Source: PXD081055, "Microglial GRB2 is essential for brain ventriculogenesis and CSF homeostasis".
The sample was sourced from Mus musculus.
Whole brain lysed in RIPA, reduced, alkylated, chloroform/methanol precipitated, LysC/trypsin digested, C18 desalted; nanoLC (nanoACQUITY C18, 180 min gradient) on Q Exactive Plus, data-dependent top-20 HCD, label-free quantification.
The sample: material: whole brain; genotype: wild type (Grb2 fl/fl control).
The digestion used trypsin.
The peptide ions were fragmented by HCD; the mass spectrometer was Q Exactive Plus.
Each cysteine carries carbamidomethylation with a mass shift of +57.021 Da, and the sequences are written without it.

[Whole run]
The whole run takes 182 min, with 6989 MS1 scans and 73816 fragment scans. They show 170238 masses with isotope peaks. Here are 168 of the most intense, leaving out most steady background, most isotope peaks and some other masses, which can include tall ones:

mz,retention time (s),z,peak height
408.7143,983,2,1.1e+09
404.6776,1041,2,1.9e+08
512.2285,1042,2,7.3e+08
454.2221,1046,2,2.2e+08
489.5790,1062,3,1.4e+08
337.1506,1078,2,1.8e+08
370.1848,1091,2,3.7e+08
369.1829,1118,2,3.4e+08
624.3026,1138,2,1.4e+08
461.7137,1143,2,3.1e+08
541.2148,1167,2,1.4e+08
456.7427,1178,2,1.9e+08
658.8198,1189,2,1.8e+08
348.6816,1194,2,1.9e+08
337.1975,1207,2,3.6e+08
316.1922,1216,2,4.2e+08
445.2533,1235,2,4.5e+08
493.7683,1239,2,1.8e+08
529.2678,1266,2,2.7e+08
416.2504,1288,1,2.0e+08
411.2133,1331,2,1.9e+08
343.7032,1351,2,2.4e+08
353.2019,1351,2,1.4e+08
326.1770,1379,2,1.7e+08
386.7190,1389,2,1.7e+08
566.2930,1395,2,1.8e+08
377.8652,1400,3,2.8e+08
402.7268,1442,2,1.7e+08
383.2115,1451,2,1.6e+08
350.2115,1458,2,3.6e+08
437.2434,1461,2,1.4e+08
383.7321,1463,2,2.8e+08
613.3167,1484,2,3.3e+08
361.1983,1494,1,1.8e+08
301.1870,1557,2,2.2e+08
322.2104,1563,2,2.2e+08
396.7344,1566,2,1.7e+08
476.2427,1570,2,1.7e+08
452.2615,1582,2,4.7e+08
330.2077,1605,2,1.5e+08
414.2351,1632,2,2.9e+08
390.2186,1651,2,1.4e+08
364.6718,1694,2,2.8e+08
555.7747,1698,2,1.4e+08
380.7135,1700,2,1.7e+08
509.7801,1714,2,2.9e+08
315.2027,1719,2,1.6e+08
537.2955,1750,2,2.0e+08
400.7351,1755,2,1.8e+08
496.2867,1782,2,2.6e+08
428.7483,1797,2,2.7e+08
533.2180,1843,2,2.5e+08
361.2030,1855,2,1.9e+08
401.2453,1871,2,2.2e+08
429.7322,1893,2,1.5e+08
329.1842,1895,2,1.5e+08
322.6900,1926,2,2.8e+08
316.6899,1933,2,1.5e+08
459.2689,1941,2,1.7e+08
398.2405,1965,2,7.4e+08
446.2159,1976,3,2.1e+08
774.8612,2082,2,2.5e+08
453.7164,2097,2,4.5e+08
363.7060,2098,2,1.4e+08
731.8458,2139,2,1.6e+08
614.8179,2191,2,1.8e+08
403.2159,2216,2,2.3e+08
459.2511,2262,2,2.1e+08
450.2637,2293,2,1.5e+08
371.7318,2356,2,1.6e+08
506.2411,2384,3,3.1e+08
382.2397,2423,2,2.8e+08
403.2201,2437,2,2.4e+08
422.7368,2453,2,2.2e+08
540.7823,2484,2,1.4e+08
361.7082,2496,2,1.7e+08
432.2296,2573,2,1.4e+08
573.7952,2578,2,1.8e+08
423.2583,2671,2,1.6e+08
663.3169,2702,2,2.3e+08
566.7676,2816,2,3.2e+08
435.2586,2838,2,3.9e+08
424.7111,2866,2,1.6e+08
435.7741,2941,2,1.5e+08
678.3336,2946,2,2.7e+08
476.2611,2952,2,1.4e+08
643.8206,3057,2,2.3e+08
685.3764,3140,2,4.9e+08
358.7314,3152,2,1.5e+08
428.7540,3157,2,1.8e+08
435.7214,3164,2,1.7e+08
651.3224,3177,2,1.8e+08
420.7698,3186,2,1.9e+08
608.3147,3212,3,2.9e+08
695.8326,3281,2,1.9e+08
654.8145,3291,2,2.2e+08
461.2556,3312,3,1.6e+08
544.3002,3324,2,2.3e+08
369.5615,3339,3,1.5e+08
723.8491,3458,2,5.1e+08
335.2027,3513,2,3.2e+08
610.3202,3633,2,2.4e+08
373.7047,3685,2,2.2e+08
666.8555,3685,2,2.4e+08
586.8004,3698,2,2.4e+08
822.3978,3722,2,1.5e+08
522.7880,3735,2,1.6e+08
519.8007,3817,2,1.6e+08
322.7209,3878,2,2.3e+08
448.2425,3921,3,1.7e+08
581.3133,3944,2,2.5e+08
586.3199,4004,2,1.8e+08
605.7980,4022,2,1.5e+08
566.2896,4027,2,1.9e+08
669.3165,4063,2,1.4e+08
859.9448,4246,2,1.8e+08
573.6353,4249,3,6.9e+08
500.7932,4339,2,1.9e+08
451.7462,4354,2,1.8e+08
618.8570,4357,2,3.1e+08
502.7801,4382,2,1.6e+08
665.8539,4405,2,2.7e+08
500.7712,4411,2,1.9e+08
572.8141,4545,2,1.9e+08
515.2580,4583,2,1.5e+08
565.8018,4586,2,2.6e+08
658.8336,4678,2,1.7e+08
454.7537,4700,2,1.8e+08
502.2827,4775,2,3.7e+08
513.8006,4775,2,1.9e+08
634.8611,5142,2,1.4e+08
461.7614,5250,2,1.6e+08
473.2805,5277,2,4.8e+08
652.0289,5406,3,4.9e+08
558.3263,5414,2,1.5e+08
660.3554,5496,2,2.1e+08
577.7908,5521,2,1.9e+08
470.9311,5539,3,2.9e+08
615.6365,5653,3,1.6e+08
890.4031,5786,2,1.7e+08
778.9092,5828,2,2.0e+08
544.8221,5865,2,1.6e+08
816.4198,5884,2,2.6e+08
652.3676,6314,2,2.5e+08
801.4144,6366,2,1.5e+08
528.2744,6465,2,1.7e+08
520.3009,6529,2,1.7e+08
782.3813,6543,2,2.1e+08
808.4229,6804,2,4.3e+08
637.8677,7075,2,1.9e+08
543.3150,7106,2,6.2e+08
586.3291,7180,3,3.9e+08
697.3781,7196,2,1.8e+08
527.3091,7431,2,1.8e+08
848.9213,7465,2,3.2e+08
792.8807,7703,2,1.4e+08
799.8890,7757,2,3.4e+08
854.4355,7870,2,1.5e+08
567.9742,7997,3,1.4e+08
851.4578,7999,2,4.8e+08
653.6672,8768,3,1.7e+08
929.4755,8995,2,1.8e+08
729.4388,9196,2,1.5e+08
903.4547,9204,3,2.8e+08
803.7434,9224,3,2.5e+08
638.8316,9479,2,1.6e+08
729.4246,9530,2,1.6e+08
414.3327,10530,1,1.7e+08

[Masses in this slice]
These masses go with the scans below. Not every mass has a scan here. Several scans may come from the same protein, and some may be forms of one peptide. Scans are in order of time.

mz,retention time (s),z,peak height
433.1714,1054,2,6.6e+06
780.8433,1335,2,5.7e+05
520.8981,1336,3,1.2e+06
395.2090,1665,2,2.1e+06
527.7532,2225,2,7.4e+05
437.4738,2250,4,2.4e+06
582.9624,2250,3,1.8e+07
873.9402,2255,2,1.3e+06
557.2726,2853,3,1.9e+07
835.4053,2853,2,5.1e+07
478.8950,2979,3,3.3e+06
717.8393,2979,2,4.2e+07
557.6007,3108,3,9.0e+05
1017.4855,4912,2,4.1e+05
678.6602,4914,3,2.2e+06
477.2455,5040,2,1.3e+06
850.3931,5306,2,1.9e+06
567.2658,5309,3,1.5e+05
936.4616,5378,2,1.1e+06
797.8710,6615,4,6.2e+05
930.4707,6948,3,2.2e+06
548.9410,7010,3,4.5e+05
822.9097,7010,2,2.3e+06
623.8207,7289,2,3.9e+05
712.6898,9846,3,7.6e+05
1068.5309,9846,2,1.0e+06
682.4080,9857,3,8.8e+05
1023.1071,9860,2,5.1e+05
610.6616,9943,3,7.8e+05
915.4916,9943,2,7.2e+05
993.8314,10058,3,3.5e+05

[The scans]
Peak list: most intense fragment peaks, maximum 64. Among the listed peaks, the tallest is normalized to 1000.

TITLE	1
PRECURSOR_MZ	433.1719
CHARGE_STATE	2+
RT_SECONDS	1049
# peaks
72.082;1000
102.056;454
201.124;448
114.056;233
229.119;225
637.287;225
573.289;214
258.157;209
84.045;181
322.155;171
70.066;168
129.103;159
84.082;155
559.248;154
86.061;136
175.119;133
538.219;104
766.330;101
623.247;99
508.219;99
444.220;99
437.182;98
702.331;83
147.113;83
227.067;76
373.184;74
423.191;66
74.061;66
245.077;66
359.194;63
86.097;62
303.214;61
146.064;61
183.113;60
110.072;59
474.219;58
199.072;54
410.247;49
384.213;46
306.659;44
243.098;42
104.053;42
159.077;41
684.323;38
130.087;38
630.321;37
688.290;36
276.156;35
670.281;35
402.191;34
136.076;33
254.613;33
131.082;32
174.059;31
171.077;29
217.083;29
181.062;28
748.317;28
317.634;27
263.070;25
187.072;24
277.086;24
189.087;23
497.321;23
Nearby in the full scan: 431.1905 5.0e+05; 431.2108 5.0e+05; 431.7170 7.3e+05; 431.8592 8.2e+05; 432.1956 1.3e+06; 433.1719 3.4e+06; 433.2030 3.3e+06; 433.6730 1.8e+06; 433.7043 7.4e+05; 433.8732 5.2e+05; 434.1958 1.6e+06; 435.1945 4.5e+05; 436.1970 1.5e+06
Candidates:
1. (+42.01)-AEDADM(+15.99)R, probability 0.99
From: Synaptosomal-associated protein 25 (Snap25, P60879)
Peak assignments:
84.045: E-H2O immonium
86.061: a1
102.056: E immonium
104.053: M immonium
114.056: b1
175.119: y1
243.098: b2
254.613: y4++
258.157: y2-CH4SO
322.155: y2
373.184: y3-CH4SO
437.182: y3
444.220: y4-CH4SO
508.219: y4
559.248: y5-CH4SO
623.247: y5
688.290: y6-CH4SO
Likely interfering peptide: VEVDM(+15.99)EK [z=2] - y1 147.113, b2 229.119, y2 276.156, y3 423.191, y4 538.219, y5 637.287, y6 766.330

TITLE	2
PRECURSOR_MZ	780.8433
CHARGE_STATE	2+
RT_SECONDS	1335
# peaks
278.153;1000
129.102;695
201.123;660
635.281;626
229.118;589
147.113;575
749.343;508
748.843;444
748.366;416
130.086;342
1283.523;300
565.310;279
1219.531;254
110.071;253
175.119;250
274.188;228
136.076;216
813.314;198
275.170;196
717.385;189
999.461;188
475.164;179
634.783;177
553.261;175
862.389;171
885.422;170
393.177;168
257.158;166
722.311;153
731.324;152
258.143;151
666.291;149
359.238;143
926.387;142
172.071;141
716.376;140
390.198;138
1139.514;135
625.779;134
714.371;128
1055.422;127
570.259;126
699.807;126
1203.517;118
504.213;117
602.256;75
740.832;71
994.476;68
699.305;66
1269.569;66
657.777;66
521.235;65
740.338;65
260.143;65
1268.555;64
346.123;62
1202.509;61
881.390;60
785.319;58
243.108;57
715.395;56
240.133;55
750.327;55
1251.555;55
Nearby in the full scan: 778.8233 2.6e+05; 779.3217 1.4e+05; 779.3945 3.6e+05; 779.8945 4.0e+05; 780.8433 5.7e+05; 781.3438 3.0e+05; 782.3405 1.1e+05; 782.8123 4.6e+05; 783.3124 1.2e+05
Candidates:
1. VEEGM(+15.99)NHINQDMK, probability 0.99
From: a variant or close relative of Synaptosomal-associated protein 25 (Snap25, P60879)
Peak assignments:
110.071: H immonium
129.102: y1-H2O
130.086: y1-NH3
147.113: y1
201.123: a2
229.118: b2
243.108: internal NQ
260.143: y2-H2O
278.153: y2
393.177: y3
504.213: y4-NH3
521.235: y4
570.259: y10-CH4SO++
602.256: y10++
635.281: y5
657.777: y11-H2O++
722.311: y12-H2O++
731.324: y6-NH3
748.366: y6
748.843: precursor-CH4SO++
749.343: precursor-CH4SO++ 13C
785.319: a7
813.314: b7
885.422: y7
926.387: b8
999.461: y8
1139.514: y10-CH4SO
1203.517: y10
1219.531: b11-CH4SO
1268.555: y11-CH4SO
1269.569: y11-CH4SO 13C
1283.523: b11

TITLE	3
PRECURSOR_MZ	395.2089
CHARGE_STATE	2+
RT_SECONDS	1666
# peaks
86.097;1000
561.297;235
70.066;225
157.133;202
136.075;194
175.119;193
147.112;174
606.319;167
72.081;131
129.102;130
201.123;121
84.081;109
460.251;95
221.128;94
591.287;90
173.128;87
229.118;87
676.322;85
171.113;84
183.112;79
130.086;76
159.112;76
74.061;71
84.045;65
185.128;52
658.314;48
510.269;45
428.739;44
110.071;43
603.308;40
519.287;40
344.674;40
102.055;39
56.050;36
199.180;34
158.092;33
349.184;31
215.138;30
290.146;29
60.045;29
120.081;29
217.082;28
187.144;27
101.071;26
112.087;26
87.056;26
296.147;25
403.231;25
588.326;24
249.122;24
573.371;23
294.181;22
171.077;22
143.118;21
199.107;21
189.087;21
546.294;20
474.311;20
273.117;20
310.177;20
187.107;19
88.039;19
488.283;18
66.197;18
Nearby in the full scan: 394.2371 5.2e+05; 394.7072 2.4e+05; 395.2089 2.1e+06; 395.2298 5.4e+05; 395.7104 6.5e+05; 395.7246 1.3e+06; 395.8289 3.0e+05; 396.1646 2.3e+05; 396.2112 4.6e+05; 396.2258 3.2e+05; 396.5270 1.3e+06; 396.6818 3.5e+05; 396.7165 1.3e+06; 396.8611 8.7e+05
Candidates:
1. LDTGIDR, probability 0.99
From: Exocyst complex component 5 (Exoc5, Q3TPX4)
Peak assignments:
74.061: T immonium
86.097: L/I immonium
88.039: D immonium
112.087: R-NH3 immonium
158.092: y1-NH3
175.119: y1
201.123: a2
229.118: b2
273.117: y2-NH3
290.146: y2
403.231: y3
460.251: y4
561.297: y5
658.314: y6-H2O
676.322: y6

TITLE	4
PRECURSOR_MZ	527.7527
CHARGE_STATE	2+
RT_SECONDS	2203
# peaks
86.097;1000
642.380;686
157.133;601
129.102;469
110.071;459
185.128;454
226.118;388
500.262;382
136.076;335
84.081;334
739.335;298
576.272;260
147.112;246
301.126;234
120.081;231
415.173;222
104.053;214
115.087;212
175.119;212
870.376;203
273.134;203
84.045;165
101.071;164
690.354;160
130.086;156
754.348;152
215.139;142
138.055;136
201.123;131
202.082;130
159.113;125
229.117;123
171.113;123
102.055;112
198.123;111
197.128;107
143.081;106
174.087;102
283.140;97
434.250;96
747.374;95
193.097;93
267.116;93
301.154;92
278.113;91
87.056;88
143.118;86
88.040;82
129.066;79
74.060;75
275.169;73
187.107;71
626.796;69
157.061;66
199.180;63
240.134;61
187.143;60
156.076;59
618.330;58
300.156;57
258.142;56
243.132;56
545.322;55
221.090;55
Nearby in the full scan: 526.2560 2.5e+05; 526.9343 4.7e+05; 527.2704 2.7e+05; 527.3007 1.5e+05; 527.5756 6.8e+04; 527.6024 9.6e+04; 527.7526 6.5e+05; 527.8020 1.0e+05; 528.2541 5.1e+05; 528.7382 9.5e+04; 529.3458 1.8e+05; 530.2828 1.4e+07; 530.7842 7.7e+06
Candidates:
1. ALMYSEANR, probability 0.95
From: Dual E2 ubiquitin-conjugating enzyme/E3 ubiquitin-protein ligase BIRC6 (Birc6, O88738)
Peak assignments:
84.045: E-H2O immonium
86.097: L/I immonium
87.056: N immonium
102.055: E immonium
104.053: M immonium
136.076: Y immonium
157.133: a2
175.119: y1
185.128: b2
576.272: y5
739.335: y6
870.376: y7

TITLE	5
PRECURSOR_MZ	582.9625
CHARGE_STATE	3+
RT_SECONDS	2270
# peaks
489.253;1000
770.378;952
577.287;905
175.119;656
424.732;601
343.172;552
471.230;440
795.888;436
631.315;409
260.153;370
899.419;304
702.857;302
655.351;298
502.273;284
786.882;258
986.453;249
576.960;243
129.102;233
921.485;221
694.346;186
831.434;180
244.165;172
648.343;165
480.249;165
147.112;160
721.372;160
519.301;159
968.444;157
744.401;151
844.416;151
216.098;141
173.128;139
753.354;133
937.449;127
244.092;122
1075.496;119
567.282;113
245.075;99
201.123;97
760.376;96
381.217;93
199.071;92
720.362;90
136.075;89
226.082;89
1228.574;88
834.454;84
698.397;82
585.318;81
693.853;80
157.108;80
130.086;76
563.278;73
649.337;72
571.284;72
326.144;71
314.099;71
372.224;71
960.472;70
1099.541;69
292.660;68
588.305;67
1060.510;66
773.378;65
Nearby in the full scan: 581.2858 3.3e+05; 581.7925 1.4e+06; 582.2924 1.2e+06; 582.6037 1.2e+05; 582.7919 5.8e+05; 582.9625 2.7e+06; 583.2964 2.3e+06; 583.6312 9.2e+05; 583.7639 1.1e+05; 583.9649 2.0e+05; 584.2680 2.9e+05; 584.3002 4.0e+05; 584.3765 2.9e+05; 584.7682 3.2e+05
Candidates:
1. RADQLADESLESTRR, probability 0.99
From: Synaptosomal-associated protein 25 (Snap25, P60879)
Peak assignments:
157.108: y1-H2O
173.128: internal SL-CO
175.119: y1
201.123: internal SL
216.098: internal DQ-CO
244.092: internal DQ
245.075: internal DE
260.153: y4++
292.660: b5++
326.144: b3-NH3
343.172: b3
381.217: y6++
424.732: y7++
471.230: b4
480.249: y8-H2O++
489.253: y8++
502.273: y4-NH3
519.301: y4
567.282: b5-NH3
576.960: precursor-H2O+++
577.287: precursor-NH3+++
631.315: y5-NH3
648.343: y5
655.351: b6
693.853: y12-H2O++
694.346: y12-NH3++
702.857: y12++
744.401: y6-NH3
753.354: b7-NH3
760.376: y13++
770.378: b7
786.882: b14++
795.888: y14++
831.434: y7-NH3
899.419: b8
960.472: y8-NH3
968.444: b9-H2O
986.453: b9
1075.496: y9-NH3
1099.541: b10
1228.574: b11

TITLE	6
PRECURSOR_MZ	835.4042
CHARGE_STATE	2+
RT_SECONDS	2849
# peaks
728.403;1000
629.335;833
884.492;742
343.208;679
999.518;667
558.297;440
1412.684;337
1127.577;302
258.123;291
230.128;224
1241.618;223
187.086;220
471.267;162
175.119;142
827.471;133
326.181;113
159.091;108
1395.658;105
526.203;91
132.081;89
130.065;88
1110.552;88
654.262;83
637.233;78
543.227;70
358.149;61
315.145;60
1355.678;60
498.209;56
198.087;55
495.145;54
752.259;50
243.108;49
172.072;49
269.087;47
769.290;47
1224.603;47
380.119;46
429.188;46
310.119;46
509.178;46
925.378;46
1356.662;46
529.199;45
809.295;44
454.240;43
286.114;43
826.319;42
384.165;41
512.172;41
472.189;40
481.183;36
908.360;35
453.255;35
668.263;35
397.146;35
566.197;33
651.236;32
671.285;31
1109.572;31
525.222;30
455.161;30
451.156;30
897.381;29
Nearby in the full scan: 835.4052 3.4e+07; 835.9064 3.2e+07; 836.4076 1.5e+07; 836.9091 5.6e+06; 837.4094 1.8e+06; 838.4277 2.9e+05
Candidates:
1. AWGNNQDGVVASQPAR, probability 0.99
From: Synaptosomal-associated protein 25 (Snap25, P60879)
Peak assignments:
159.091: W immonium
172.072: internal GN
175.119: y1
230.128: a2
243.108: internal NQ
258.123: b2
286.114: internal GNN
315.145: b3
326.181: y3-NH3
343.208: y3
358.149: internal WGN
429.188: b4
453.255: y4-H2O
454.240: y4-NH3
471.267: y4
472.189: internal WGNN
525.222: b5-H2O
526.203: b5-NH3
543.227: b5
558.297: y5
629.335: y6
654.262: b6-NH3
671.285: b6
728.403: y7
769.290: b7-NH3
827.471: y8
884.492: y9
925.378: b9-NH3
999.518: y10
1109.572: y11-H2O
1110.552: y11-NH3
1127.577: y11
1224.603: y12-NH3
1241.618: y12
1395.658: y14-NH3
1412.684: y14

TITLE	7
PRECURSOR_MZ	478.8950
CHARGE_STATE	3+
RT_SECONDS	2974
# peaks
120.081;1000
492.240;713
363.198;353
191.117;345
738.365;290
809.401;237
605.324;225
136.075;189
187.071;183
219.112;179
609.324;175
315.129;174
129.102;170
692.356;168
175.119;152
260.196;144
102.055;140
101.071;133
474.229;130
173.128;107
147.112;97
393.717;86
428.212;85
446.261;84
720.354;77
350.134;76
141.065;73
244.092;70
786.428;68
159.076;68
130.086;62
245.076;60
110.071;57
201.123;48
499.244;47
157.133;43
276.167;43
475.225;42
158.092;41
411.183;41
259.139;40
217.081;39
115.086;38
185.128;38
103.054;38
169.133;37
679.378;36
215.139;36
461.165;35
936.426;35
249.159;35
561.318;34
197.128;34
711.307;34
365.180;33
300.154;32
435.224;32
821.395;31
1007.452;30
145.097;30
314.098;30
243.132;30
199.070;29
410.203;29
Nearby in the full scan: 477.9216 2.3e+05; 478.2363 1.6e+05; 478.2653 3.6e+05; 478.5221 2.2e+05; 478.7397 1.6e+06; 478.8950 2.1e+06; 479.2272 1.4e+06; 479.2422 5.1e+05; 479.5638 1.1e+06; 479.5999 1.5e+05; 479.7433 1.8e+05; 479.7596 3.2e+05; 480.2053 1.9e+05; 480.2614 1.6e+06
Candidates:
1. ADQLADESLESTR, probability 0.99
From: Synaptosomal-associated protein 25 (Snap25, P60879)
Peak assignments:
101.071: Q immonium
102.055: E immonium
158.092: y1-NH3
159.076: a2
175.119: y1
187.071: b2
259.139: y2-NH3
276.167: y2
300.154: internal LAD
315.129: b3
363.198: y3
410.203: b4-H2O
411.183: b4-NH3
428.212: b4
474.229: y4-H2O
492.240: y4
499.244: b5
605.324: y5
692.356: y6
821.395: y7
936.426: y8
1007.452: y9

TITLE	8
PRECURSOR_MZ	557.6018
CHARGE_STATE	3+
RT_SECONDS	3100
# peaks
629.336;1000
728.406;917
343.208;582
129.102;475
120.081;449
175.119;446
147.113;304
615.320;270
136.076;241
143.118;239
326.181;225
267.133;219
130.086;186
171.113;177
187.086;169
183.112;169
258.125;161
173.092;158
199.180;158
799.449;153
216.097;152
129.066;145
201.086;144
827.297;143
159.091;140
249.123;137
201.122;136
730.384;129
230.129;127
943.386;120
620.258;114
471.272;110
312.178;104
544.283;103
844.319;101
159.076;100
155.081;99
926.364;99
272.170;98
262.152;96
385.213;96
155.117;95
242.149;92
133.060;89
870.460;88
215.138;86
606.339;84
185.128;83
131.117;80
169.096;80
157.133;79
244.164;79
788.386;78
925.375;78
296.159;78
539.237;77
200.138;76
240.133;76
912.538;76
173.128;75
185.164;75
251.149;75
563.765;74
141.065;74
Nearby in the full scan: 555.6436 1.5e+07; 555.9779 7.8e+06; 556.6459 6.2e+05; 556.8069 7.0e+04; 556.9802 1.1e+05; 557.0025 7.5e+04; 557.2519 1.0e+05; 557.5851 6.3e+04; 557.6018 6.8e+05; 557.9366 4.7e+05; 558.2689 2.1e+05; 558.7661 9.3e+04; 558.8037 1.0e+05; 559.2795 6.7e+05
Candidates:
1. AWGNN(+0.98)QDGVVASQPAR, probability 0.40
2. AWGN(+0.98)NQDGVVASQPAR, probability 0.35
3. AWGNNQ(+0.98)DGVVASQPAR, probability 0.10
From: Synaptosomal-associated protein 25 (Snap25, P60879)
Peak assignments for the first candidate:
159.091: W immonium
175.119: y1
230.129: a2
258.125: b2
326.181: y3-NH3
343.208: y3
471.272: y4
629.336: y6
728.406: y7
827.297: b8-NH3
844.319: b8
925.375: b9-H2O
926.364: b9-NH3
943.386: b9

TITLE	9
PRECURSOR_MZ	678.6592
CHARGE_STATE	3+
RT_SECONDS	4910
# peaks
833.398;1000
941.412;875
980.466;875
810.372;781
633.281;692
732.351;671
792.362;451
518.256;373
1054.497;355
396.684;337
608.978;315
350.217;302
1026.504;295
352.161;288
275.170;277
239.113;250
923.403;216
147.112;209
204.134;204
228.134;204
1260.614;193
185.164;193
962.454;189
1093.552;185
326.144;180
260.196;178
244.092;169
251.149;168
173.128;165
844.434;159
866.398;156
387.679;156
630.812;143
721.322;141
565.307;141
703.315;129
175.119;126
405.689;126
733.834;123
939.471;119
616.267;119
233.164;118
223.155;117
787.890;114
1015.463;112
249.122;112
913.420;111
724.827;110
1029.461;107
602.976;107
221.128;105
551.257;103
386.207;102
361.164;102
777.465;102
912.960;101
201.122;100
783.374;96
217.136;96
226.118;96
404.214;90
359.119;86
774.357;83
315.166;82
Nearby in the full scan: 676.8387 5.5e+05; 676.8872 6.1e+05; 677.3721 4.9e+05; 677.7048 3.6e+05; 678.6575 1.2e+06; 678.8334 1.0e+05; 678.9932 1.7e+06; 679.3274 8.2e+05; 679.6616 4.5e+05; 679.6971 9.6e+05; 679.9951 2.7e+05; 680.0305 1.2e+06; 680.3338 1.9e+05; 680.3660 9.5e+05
Candidates:
1. THSPQTSAMLFTVDNEAGK, probability 0.99
From: Alanine--tRNA ligase, cytoplasmic (Aars1, Q8BGQ7)
Peak assignments:
147.112: y1
173.128: internal TV-CO
201.122: internal TV
204.134: y2
221.128: internal FT-CO
226.118: internal PQ
239.113: b2
244.092: internal NE
249.122: internal FT
275.170: y3
326.144: b3
359.119: internal DNE
361.164: b7-H2O++
396.684: b8-H2O++
404.214: y4
405.689: b8++
518.256: y5
551.257: b5
633.281: y6
721.322: b7-H2O
732.351: y7
792.362: b8-H2O
810.372: b8
833.398: y8
913.420: a9
923.403: b9-H2O
941.412: b9
962.454: y9-H2O
980.466: y9
1026.504: a10
1054.497: b10
1093.552: y10

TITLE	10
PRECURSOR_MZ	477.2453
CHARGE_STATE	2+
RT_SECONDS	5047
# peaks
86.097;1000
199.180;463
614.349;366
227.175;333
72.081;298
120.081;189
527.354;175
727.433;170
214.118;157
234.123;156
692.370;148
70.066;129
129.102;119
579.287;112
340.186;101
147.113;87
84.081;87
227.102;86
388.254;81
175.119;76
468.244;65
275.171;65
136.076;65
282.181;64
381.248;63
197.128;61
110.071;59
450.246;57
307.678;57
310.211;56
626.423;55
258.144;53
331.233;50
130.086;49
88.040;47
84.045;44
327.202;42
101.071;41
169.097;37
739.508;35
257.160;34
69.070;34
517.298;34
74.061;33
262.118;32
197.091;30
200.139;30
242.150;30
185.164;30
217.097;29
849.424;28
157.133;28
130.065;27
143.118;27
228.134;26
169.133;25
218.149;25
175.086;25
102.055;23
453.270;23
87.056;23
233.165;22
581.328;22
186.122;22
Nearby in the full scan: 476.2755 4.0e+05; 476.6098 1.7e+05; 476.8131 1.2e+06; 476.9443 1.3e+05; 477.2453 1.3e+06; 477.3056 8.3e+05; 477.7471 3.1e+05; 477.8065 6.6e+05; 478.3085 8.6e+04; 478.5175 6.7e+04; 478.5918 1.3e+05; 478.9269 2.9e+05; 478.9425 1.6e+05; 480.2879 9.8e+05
Candidates:
1. NFLEFQR, probability 0.95
From: Calcium uptake protein 1, mitochondrial (Micu1, Q8VCX5)
Peak assignments:
84.045: E-H2O immonium
86.097: L/I immonium
87.056: a1
101.071: Q immonium
102.055: E immonium
120.081: F immonium
175.119: y1
234.123: a2
262.118: b2
450.246: y3
468.244: precursor-H2O++
579.287: y4
692.370: y5
Likely interfering peptide: IIIPEIQK [z=2] - y1 147.113, b2 227.175, y2 275.171, y3 388.254, y4 517.298, y5 614.349, y6 727.433

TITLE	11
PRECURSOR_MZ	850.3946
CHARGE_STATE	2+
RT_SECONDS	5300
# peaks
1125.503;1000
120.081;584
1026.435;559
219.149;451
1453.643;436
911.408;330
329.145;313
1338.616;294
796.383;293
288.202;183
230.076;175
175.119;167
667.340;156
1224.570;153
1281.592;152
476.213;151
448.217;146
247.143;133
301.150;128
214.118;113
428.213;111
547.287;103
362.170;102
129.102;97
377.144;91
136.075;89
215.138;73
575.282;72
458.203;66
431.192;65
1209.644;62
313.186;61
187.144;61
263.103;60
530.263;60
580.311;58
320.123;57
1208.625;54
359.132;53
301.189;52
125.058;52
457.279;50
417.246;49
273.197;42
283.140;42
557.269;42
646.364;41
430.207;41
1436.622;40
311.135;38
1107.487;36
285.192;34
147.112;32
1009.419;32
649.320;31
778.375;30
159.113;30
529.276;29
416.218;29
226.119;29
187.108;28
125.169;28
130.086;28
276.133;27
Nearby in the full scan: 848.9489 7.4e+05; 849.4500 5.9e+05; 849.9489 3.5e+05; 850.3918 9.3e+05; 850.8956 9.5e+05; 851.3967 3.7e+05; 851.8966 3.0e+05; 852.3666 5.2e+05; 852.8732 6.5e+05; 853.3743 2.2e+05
Candidates:
1. VFDGGVVDDESYEIR, probability 0.99
From: cGMP-dependent 3',5'-cyclic phosphodiesterase (Pde2a, Q922S4)
Peak assignments:
120.081: F immonium
136.075: Y immonium
175.119: y1
214.118: internal GGV
219.149: a2
230.076: internal DGG
247.143: b2
263.103: internal FD
288.202: y2
313.186: internal GGVV
320.123: internal FDG
329.145: internal DGGV
362.170: b3
377.144: internal FDGG
417.246: y3
448.217: a5
458.203: b5-H2O
476.213: b5
547.287: a6
557.269: b6-H2O
575.282: b6
580.311: y4
667.340: y5
778.375: y6-H2O
796.383: y6
911.408: y7
1026.435: y8
1107.487: y9-H2O
1125.503: y9
1224.570: y10
1281.592: y11
1338.616: y12
1436.622: y13-NH3
1453.643: y13

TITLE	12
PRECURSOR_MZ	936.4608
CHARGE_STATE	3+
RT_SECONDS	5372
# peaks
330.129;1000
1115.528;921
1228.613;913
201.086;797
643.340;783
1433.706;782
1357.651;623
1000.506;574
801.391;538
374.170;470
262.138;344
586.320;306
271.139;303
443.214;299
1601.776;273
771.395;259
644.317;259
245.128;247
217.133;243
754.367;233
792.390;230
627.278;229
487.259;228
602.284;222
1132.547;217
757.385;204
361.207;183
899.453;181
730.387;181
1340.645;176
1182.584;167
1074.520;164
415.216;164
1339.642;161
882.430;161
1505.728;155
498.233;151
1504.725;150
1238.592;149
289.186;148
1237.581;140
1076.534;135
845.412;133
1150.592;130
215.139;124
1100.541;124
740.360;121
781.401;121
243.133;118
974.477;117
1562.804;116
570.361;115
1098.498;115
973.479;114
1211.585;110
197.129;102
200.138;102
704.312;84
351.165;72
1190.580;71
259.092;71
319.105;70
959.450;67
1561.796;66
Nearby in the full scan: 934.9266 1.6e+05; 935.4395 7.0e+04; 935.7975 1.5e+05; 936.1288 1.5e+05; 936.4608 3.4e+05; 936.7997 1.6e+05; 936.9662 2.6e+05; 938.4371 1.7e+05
Candidates:
1. AEEIVN(+0.98)GM(+15.99)IEAAKPVYTQDCPLAAAK picked at isotope +1, probability 0.85
From: Alanine--tRNA ligase, cytoplasmic (Aars1, Q8BGQ7)
Peak assignments:
200.138: y2-H2O
201.086: b2
289.186: y3
330.129: b3
415.216: a4
443.214: b4
570.361: y6
730.387: y7
781.401: y14++
845.412: y8
973.479: y9
974.477: y9 13C
1074.520: y10
1182.584: y22++
1237.581: y11
1238.592: y11 13C
1433.706: y13
1561.796: y14
1562.804: y14 13C

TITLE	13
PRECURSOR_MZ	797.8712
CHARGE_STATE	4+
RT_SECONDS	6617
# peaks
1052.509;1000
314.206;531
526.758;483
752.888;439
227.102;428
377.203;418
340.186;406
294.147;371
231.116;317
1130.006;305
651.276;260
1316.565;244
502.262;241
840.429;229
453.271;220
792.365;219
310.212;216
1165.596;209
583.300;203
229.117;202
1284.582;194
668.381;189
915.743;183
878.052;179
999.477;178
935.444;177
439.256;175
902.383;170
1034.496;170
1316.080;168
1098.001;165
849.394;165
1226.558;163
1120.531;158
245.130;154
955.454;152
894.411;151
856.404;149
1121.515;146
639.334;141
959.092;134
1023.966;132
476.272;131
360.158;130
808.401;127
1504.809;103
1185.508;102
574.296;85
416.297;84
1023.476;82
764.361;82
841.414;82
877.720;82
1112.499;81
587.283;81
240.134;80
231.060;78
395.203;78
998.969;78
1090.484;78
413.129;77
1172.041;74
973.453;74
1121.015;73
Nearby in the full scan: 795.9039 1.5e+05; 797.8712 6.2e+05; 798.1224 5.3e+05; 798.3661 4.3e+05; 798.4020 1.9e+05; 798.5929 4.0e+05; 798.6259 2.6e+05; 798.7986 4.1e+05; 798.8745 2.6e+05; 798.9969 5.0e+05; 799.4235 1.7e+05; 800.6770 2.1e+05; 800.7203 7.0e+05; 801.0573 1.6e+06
Candidates:
1. TLVMLDEQGEQLDRVEEGMNHINQDM(+15.99)K, probability 0.60
From: a variant or close relative of Synaptosomal-associated protein 25 (Snap25, P60879), if the peptide is right
Peak assignments:
294.147: y2
314.206: b3
651.276: y5
764.361: y6
877.720: y22+++
878.052: y22+++ 13C
959.092: y24+++
1121.015: y19-H2O++
1121.515: y19-H2O++ 13C
1130.006: y19++
1185.508: y10-H2O
1226.558: b11-H2O
1316.080: y22++

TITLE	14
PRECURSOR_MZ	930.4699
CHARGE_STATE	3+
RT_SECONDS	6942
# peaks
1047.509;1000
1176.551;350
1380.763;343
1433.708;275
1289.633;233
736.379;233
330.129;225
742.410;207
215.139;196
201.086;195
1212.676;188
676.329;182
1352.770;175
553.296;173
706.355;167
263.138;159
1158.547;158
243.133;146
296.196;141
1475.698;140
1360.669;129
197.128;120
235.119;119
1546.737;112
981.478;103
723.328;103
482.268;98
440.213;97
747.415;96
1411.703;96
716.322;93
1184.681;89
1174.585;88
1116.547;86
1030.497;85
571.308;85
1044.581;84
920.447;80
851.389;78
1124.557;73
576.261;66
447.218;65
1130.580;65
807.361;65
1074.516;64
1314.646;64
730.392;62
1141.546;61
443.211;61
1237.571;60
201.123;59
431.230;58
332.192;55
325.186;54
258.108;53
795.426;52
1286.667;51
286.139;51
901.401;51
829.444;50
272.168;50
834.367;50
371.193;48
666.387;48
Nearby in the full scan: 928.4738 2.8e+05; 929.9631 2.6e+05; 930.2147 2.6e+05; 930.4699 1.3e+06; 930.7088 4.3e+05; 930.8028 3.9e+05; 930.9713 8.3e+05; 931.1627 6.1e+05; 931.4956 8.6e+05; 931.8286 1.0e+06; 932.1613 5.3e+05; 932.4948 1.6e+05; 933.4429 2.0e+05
Candidates:
1. AEEIVNGMIEAAKPVYTQDCPLAAAK, probability 0.90
From: Alanine--tRNA ligase, cytoplasmic (Aars1, Q8BGQ7)
Peak assignments:
201.086: b2
201.123: y2-NH3
330.129: b3
443.211: b4
730.392: y7
1030.497: b19++
1074.516: y10
1124.557: y21++
1237.571: y11
1433.708: y13

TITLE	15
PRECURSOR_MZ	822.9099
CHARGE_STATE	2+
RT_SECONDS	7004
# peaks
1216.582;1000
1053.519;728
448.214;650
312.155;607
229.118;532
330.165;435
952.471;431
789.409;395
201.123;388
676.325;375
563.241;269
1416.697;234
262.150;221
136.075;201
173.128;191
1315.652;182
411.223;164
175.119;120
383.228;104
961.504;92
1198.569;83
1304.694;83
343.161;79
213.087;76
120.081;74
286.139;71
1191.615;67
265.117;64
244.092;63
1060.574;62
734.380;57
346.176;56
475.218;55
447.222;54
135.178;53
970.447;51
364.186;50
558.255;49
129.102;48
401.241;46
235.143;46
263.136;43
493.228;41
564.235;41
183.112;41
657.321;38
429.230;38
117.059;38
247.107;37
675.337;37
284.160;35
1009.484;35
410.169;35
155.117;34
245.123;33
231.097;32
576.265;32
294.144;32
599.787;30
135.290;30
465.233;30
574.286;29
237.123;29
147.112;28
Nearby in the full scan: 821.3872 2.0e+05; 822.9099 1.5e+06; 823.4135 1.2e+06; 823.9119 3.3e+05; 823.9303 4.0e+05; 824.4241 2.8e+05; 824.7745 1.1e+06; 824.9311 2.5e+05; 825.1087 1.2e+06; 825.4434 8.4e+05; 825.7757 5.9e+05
Candidates:
1. VETVYTYLLDGESR, probability 0.99
From: cGMP-dependent 3',5'-cyclic phosphodiesterase (Pde2a, Q922S4)
Peak assignments:
136.075: Y immonium
175.119: y1
201.123: a2
213.087: internal ET-H2O
229.118: b2
231.097: internal ET
237.123: internal YT-CO
245.123: y2-NH3
247.107: internal YT-H2O
262.150: y2
265.117: internal YT
286.139: internal LDG
312.155: b3-H2O
330.165: b3
346.176: internal TVY-H2O
364.186: internal TVY
401.241: a4
411.223: b4-H2O
429.230: b4
448.214: y4
465.233: internal TVYT
493.228: internal ETVY
563.241: y5
574.286: b5-H2O
599.787: y10-H2O++
675.337: b6-H2O
676.325: y6
789.409: y7
952.471: y8
1053.519: y9
1198.569: y10-H2O
1216.582: y10
1315.652: y11
1416.697: y12

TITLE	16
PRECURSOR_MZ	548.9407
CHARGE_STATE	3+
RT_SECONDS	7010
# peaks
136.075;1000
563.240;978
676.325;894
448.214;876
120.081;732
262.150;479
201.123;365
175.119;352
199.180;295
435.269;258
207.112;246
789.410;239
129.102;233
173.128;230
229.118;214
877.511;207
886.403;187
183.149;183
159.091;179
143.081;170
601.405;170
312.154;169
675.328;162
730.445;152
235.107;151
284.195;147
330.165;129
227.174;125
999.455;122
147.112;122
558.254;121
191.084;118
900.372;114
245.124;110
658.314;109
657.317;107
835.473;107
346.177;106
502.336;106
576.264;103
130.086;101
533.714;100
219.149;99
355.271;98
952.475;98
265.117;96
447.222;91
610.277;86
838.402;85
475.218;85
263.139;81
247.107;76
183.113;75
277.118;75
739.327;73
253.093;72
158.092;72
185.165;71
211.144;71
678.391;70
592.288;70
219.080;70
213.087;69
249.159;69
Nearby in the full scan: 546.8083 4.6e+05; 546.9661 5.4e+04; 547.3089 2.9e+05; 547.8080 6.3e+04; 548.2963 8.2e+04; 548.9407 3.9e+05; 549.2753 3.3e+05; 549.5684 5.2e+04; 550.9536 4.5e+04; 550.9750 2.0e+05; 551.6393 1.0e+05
The same neutral mass as scan 15, at another charge and at about the same time. Recurring here: that scan's b3, y1, y2, y4, y5, y6, y7 and y8.
Candidates:
1. VETVYTYLLDGESR, probability 0.99
From: cGMP-dependent 3',5'-cyclic phosphodiesterase (Pde2a, Q922S4)
Peak assignments:
136.075: Y immonium
158.092: y1-NH3
175.119: y1
199.180: internal LL-CO
201.123: a2
227.174: internal LL
229.118: b2
245.124: y2-NH3
247.107: internal YT-H2O
262.150: y2
263.139: internal VY
265.117: internal YT
312.154: b3-H2O
330.165: b3
448.214: y4
563.240: y5
658.314: y6-H2O
675.328: b6-H2O
676.325: y6
789.410: y7
838.402: b7-H2O
952.475: y8

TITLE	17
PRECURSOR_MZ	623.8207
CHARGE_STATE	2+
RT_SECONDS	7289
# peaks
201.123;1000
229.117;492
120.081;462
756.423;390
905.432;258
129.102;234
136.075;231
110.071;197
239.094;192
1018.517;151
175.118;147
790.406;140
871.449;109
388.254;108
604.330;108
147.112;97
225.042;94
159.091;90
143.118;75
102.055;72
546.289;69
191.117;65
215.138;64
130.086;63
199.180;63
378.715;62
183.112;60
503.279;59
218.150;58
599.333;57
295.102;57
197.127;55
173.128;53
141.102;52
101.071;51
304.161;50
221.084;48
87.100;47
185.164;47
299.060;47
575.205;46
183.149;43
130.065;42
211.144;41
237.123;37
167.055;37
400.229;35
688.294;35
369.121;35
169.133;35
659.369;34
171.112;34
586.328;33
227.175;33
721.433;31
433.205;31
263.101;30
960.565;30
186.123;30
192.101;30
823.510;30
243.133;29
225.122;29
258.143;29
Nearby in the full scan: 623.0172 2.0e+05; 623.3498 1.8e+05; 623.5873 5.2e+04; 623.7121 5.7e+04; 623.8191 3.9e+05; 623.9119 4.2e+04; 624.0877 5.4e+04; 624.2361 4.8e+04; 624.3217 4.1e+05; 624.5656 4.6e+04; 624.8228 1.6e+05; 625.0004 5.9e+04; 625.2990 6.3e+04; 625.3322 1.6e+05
Candidates:
1. DLIDWTDGIAK, probability 0.99
From: Rab5 GDP/GTP exchange factor (Rabgef1, Q9JM13)
Peak assignments:
129.102: y1-H2O
130.086: y1-NH3
143.118: internal GI-CO
147.112: y1
159.091: W immonium
171.112: internal GI
199.180: internal LI-CO
201.123: a2
218.150: y2
227.175: internal LI
229.117: b2
388.254: y4
503.279: y5
604.330: y6
790.406: y7
905.432: y8
1018.517: y9

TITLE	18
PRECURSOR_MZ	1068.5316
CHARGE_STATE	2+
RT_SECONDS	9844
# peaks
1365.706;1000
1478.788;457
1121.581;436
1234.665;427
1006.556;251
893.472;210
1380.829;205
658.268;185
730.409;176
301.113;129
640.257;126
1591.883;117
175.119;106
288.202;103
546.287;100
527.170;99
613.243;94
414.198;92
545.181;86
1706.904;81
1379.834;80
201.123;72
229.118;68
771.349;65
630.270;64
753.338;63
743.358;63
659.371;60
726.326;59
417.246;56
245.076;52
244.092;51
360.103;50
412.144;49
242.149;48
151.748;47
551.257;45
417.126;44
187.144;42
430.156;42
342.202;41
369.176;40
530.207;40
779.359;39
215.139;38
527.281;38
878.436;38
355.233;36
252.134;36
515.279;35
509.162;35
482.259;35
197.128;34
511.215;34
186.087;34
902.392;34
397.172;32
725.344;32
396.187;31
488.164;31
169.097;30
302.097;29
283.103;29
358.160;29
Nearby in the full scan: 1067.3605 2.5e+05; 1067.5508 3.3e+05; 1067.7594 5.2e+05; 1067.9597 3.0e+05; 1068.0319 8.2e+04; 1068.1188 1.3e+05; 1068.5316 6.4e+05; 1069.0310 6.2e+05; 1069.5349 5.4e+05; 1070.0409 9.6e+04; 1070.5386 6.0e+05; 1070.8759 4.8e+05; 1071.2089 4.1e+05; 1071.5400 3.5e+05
Candidates:
1. GAGDEDLIMLDIYAIEELR, probability 0.99
From: Alanine--tRNA ligase, cytoplasmic (Aars1, Q8BGQ7)
Peak assignments:
175.119: y1
186.087: b3
201.123: internal DL-CO
229.118: internal DL
244.092: internal AGD
245.076: internal DE
283.103: b4-H2O
288.202: y2
301.113: b4
302.097: internal GDE
342.202: internal DLI
358.160: internal EDL
360.103: internal DED
412.144: b5-H2O
417.126: internal GDED
417.246: y3
430.156: b5
527.170: b6-H2O
545.181: b6
546.287: y4
630.270: a7
640.257: b7-H2O
658.268: b7
659.371: y5
730.409: y6
743.358: a8
753.338: b8-H2O
771.349: b8
893.472: y7
902.392: b9
1006.556: y8
1121.581: y9
1234.665: y10
1365.706: y11
1478.788: y12
1591.883: y13
1706.904: y14

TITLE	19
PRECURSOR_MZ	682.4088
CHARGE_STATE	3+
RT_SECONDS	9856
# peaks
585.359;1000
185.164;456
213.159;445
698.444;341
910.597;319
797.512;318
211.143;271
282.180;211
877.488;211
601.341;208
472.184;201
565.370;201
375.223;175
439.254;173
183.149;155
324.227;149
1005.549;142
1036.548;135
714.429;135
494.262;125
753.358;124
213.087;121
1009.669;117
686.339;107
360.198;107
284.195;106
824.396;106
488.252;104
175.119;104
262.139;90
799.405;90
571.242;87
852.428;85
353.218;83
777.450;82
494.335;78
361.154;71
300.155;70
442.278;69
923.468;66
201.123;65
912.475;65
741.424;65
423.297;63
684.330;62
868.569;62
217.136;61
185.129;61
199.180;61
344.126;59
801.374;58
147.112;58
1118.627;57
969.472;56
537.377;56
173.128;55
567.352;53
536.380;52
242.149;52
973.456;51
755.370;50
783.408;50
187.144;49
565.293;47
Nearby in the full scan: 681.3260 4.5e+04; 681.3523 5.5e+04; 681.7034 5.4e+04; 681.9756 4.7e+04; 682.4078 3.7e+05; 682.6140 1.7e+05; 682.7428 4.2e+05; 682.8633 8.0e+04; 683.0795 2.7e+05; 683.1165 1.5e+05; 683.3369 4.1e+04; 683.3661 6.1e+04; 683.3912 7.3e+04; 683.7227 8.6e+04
Candidates:
1. LVAPLAPDMQVLVIPLLDK, probability 0.99
From: cGMP-dependent 3',5'-cyclic phosphodiesterase (Pde2a, Q922S4)
Peak assignments:
147.112: y1
183.149: internal PL-CO
185.129: internal LA
185.164: a2
211.143: internal PL
213.087: internal PD
213.159: b2
262.139: y2
282.180: internal APL
284.195: b3
324.227: internal IPL
344.126: internal PDM
353.218: internal APLA
375.223: y3
423.297: internal LVIP
439.254: internal PLLD
472.184: internal PDMQ
494.262: internal PLAPD
494.335: b5
537.377: a6
565.370: b6
567.352: y5-H2O
585.359: y5
698.444: y6
777.450: b8
797.512: y7
910.597: y8
1009.669: y9
1036.548: b10

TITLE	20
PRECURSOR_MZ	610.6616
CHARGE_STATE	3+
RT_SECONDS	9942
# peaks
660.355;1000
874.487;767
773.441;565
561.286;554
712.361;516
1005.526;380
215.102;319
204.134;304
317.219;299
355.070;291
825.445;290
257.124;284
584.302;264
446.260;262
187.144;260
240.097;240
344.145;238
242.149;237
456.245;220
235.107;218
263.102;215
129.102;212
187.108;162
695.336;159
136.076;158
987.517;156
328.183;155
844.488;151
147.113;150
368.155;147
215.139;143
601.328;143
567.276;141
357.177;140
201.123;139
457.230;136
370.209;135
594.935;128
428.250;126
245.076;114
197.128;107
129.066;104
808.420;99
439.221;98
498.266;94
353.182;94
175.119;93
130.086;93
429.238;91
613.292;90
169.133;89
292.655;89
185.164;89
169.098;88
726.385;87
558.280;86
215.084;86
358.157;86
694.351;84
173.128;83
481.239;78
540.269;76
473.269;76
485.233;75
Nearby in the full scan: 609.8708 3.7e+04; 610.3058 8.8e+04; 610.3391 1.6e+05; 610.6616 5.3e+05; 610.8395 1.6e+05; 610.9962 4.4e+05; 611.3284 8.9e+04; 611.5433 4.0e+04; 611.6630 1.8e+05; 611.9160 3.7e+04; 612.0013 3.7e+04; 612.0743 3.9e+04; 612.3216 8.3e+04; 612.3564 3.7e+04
Candidates:
1. VDLQQQIMTIVDELGK, probability 0.99
From: Alpha-tubulin N-acetyltransferase 1 (Atat1, Q8K341)
Peak assignments:
129.102: y1-H2O
130.086: y1-NH3
147.113: y1
187.108: a2
187.144: internal TI-CO
197.128: internal TI-H2O
204.134: y2
215.102: b2
215.139: internal TI
242.149: internal LQ
245.076: internal DE
257.124: internal QQ
317.219: y3
328.183: b3
344.145: internal VDE
357.177: internal DLQ
358.157: internal DEL
370.209: internal LQQ
428.250: y4-H2O
429.238: y4-NH3
439.221: b4-NH3
446.260: y4
456.245: b4
457.230: internal IVDE
485.233: internal DLQQ
498.266: internal LQQQ
561.286: y5
567.276: b5-NH3
584.302: b5
660.355: y6
694.351: b6-H2O
695.336: b6-NH3
712.361: b6
773.441: y7
808.420: b7-NH3
825.445: b7
874.487: y8
987.517: y9-H2O
1005.526: y9

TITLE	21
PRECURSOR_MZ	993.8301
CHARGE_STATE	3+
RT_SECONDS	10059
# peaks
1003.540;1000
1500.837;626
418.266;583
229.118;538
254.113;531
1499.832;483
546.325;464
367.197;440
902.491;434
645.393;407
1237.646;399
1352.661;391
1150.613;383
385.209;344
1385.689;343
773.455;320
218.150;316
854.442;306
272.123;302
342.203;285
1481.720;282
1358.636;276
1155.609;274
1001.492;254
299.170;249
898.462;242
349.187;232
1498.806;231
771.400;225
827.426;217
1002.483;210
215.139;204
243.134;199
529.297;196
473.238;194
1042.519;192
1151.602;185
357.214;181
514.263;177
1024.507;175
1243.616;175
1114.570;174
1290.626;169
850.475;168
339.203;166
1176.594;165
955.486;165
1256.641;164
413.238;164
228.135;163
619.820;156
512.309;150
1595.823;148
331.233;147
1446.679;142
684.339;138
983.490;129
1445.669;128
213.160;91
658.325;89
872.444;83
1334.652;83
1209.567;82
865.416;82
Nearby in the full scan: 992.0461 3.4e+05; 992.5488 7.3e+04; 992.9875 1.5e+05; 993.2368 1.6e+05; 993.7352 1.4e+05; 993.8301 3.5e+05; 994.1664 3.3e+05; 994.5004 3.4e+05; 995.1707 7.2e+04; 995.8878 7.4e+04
Candidates:
1. SPSLPPTFAGSLTELEDSFTEQVQSLAK, probability 0.99
From: IQ motif and SEC7 domain-containing protein 3 (Iqsec3, Q3TES0)
Peak assignments:
215.139: internal LT
218.150: y2
228.135: internal QV
243.134: internal EL
254.113: b3-H2O
272.123: b3
331.233: y3
357.214: a4
367.197: b4-H2O
385.209: b4
418.266: y4
514.263: internal PPTFA
529.297: y5-NH3
546.325: y5
645.393: y6
773.455: y7
827.426: b8
898.462: b9
902.491: y8
955.486: b10
1003.540: y9
1024.507: b11-H2O
1042.519: b11
1150.613: y10
1155.609: b12
1237.646: y11
1256.641: b13
1334.652: y12-H2O
1352.661: y12
1385.689: b14
1481.720: y13

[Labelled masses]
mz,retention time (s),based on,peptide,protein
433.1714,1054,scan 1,(+42.01)-AEDADM(+15.99)R,Snap25
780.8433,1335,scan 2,VEEGM(+15.99)NHINQDMK,a variant or close relative of Snap25
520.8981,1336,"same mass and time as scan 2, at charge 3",VEEGM(+15.99)NHINQDMK,a variant or close relative of Snap25
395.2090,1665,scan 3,LDTGIDR,Exoc5
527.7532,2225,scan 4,ALMYSEANR,Birc6
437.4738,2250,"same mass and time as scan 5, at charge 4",RADQLADESLESTRR,Snap25
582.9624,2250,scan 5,RADQLADESLESTRR,Snap25
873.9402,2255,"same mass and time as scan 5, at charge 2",RADQLADESLESTRR,Snap25
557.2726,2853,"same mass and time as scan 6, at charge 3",AWGNNQDGVVASQPAR,Snap25
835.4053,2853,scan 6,AWGNNQDGVVASQPAR,Snap25
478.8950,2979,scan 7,ADQLADESLESTR,Snap25
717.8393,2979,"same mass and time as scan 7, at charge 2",ADQLADESLESTR,Snap25
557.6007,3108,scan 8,AWGNN(+0.98)QDGVVASQPAR (site uncertain),Snap25
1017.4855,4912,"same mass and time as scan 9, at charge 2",THSPQTSAMLFTVDNEAGK,Aars1
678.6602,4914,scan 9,THSPQTSAMLFTVDNEAGK,Aars1
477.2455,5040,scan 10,NFLEFQR,Micu1
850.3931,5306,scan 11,VFDGGVVDDESYEIR,Pde2a
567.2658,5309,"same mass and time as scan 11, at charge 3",VFDGGVVDDESYEIR,Pde2a
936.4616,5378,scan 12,AEEIVN(+0.98)GM(+15.99)IEAAKPVYTQDCPLAAAK picked at isotope +1,Aars1
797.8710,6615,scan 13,TLVMLDEQGEQLDRVEEGMNHINQDM(+15.99)K (uncertain),"a variant or close relative of Snap25, if the peptide is right"
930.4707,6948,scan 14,AEEIVNGMIEAAKPVYTQDCPLAAAK,Aars1
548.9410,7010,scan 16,VETVYTYLLDGESR,Pde2a
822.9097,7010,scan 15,VETVYTYLLDGESR,Pde2a
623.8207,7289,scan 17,DLIDWTDGIAK,Rabgef1
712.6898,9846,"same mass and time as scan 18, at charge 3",GAGDEDLIMLDIYAIEELR,Aars1
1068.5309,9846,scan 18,GAGDEDLIMLDIYAIEELR,Aars1
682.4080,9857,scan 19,LVAPLAPDMQVLVIPLLDK,Pde2a
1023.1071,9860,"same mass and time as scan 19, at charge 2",LVAPLAPDMQVLVIPLLDK,Pde2a
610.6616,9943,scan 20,VDLQQQIMTIVDELGK,Atat1
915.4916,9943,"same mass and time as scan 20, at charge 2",VDLQQQIMTIVDELGK,Atat1
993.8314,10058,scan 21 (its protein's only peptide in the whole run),SPSLPPTFAGSLTELEDSFTEQVQSLAK,Iqsec3 (rests on one peptide)

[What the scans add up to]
- Scans 1, 2, 5, 6, 7 and 8: 5 peptides of Synaptosomal-associated protein 25 (Snap25, P60879) or of its close relatives. Scan 13 may belong here too.
- Scans 9, 12, 14 and 18: 3 peptides of Alanine--tRNA ligase, cytoplasmic (Aars1, Q8BGQ7). These scans cover residues 456-474, 652-677 and 880-898 of its 968 residues.
- Scans 11, 15, 16 and 19: 3 peptides of cGMP-dependent 3',5'-cyclic phosphodiesterase (Pde2a, Q922S4). These scans cover residues 76-89, 133-151 and 443-457 of its 939 residues.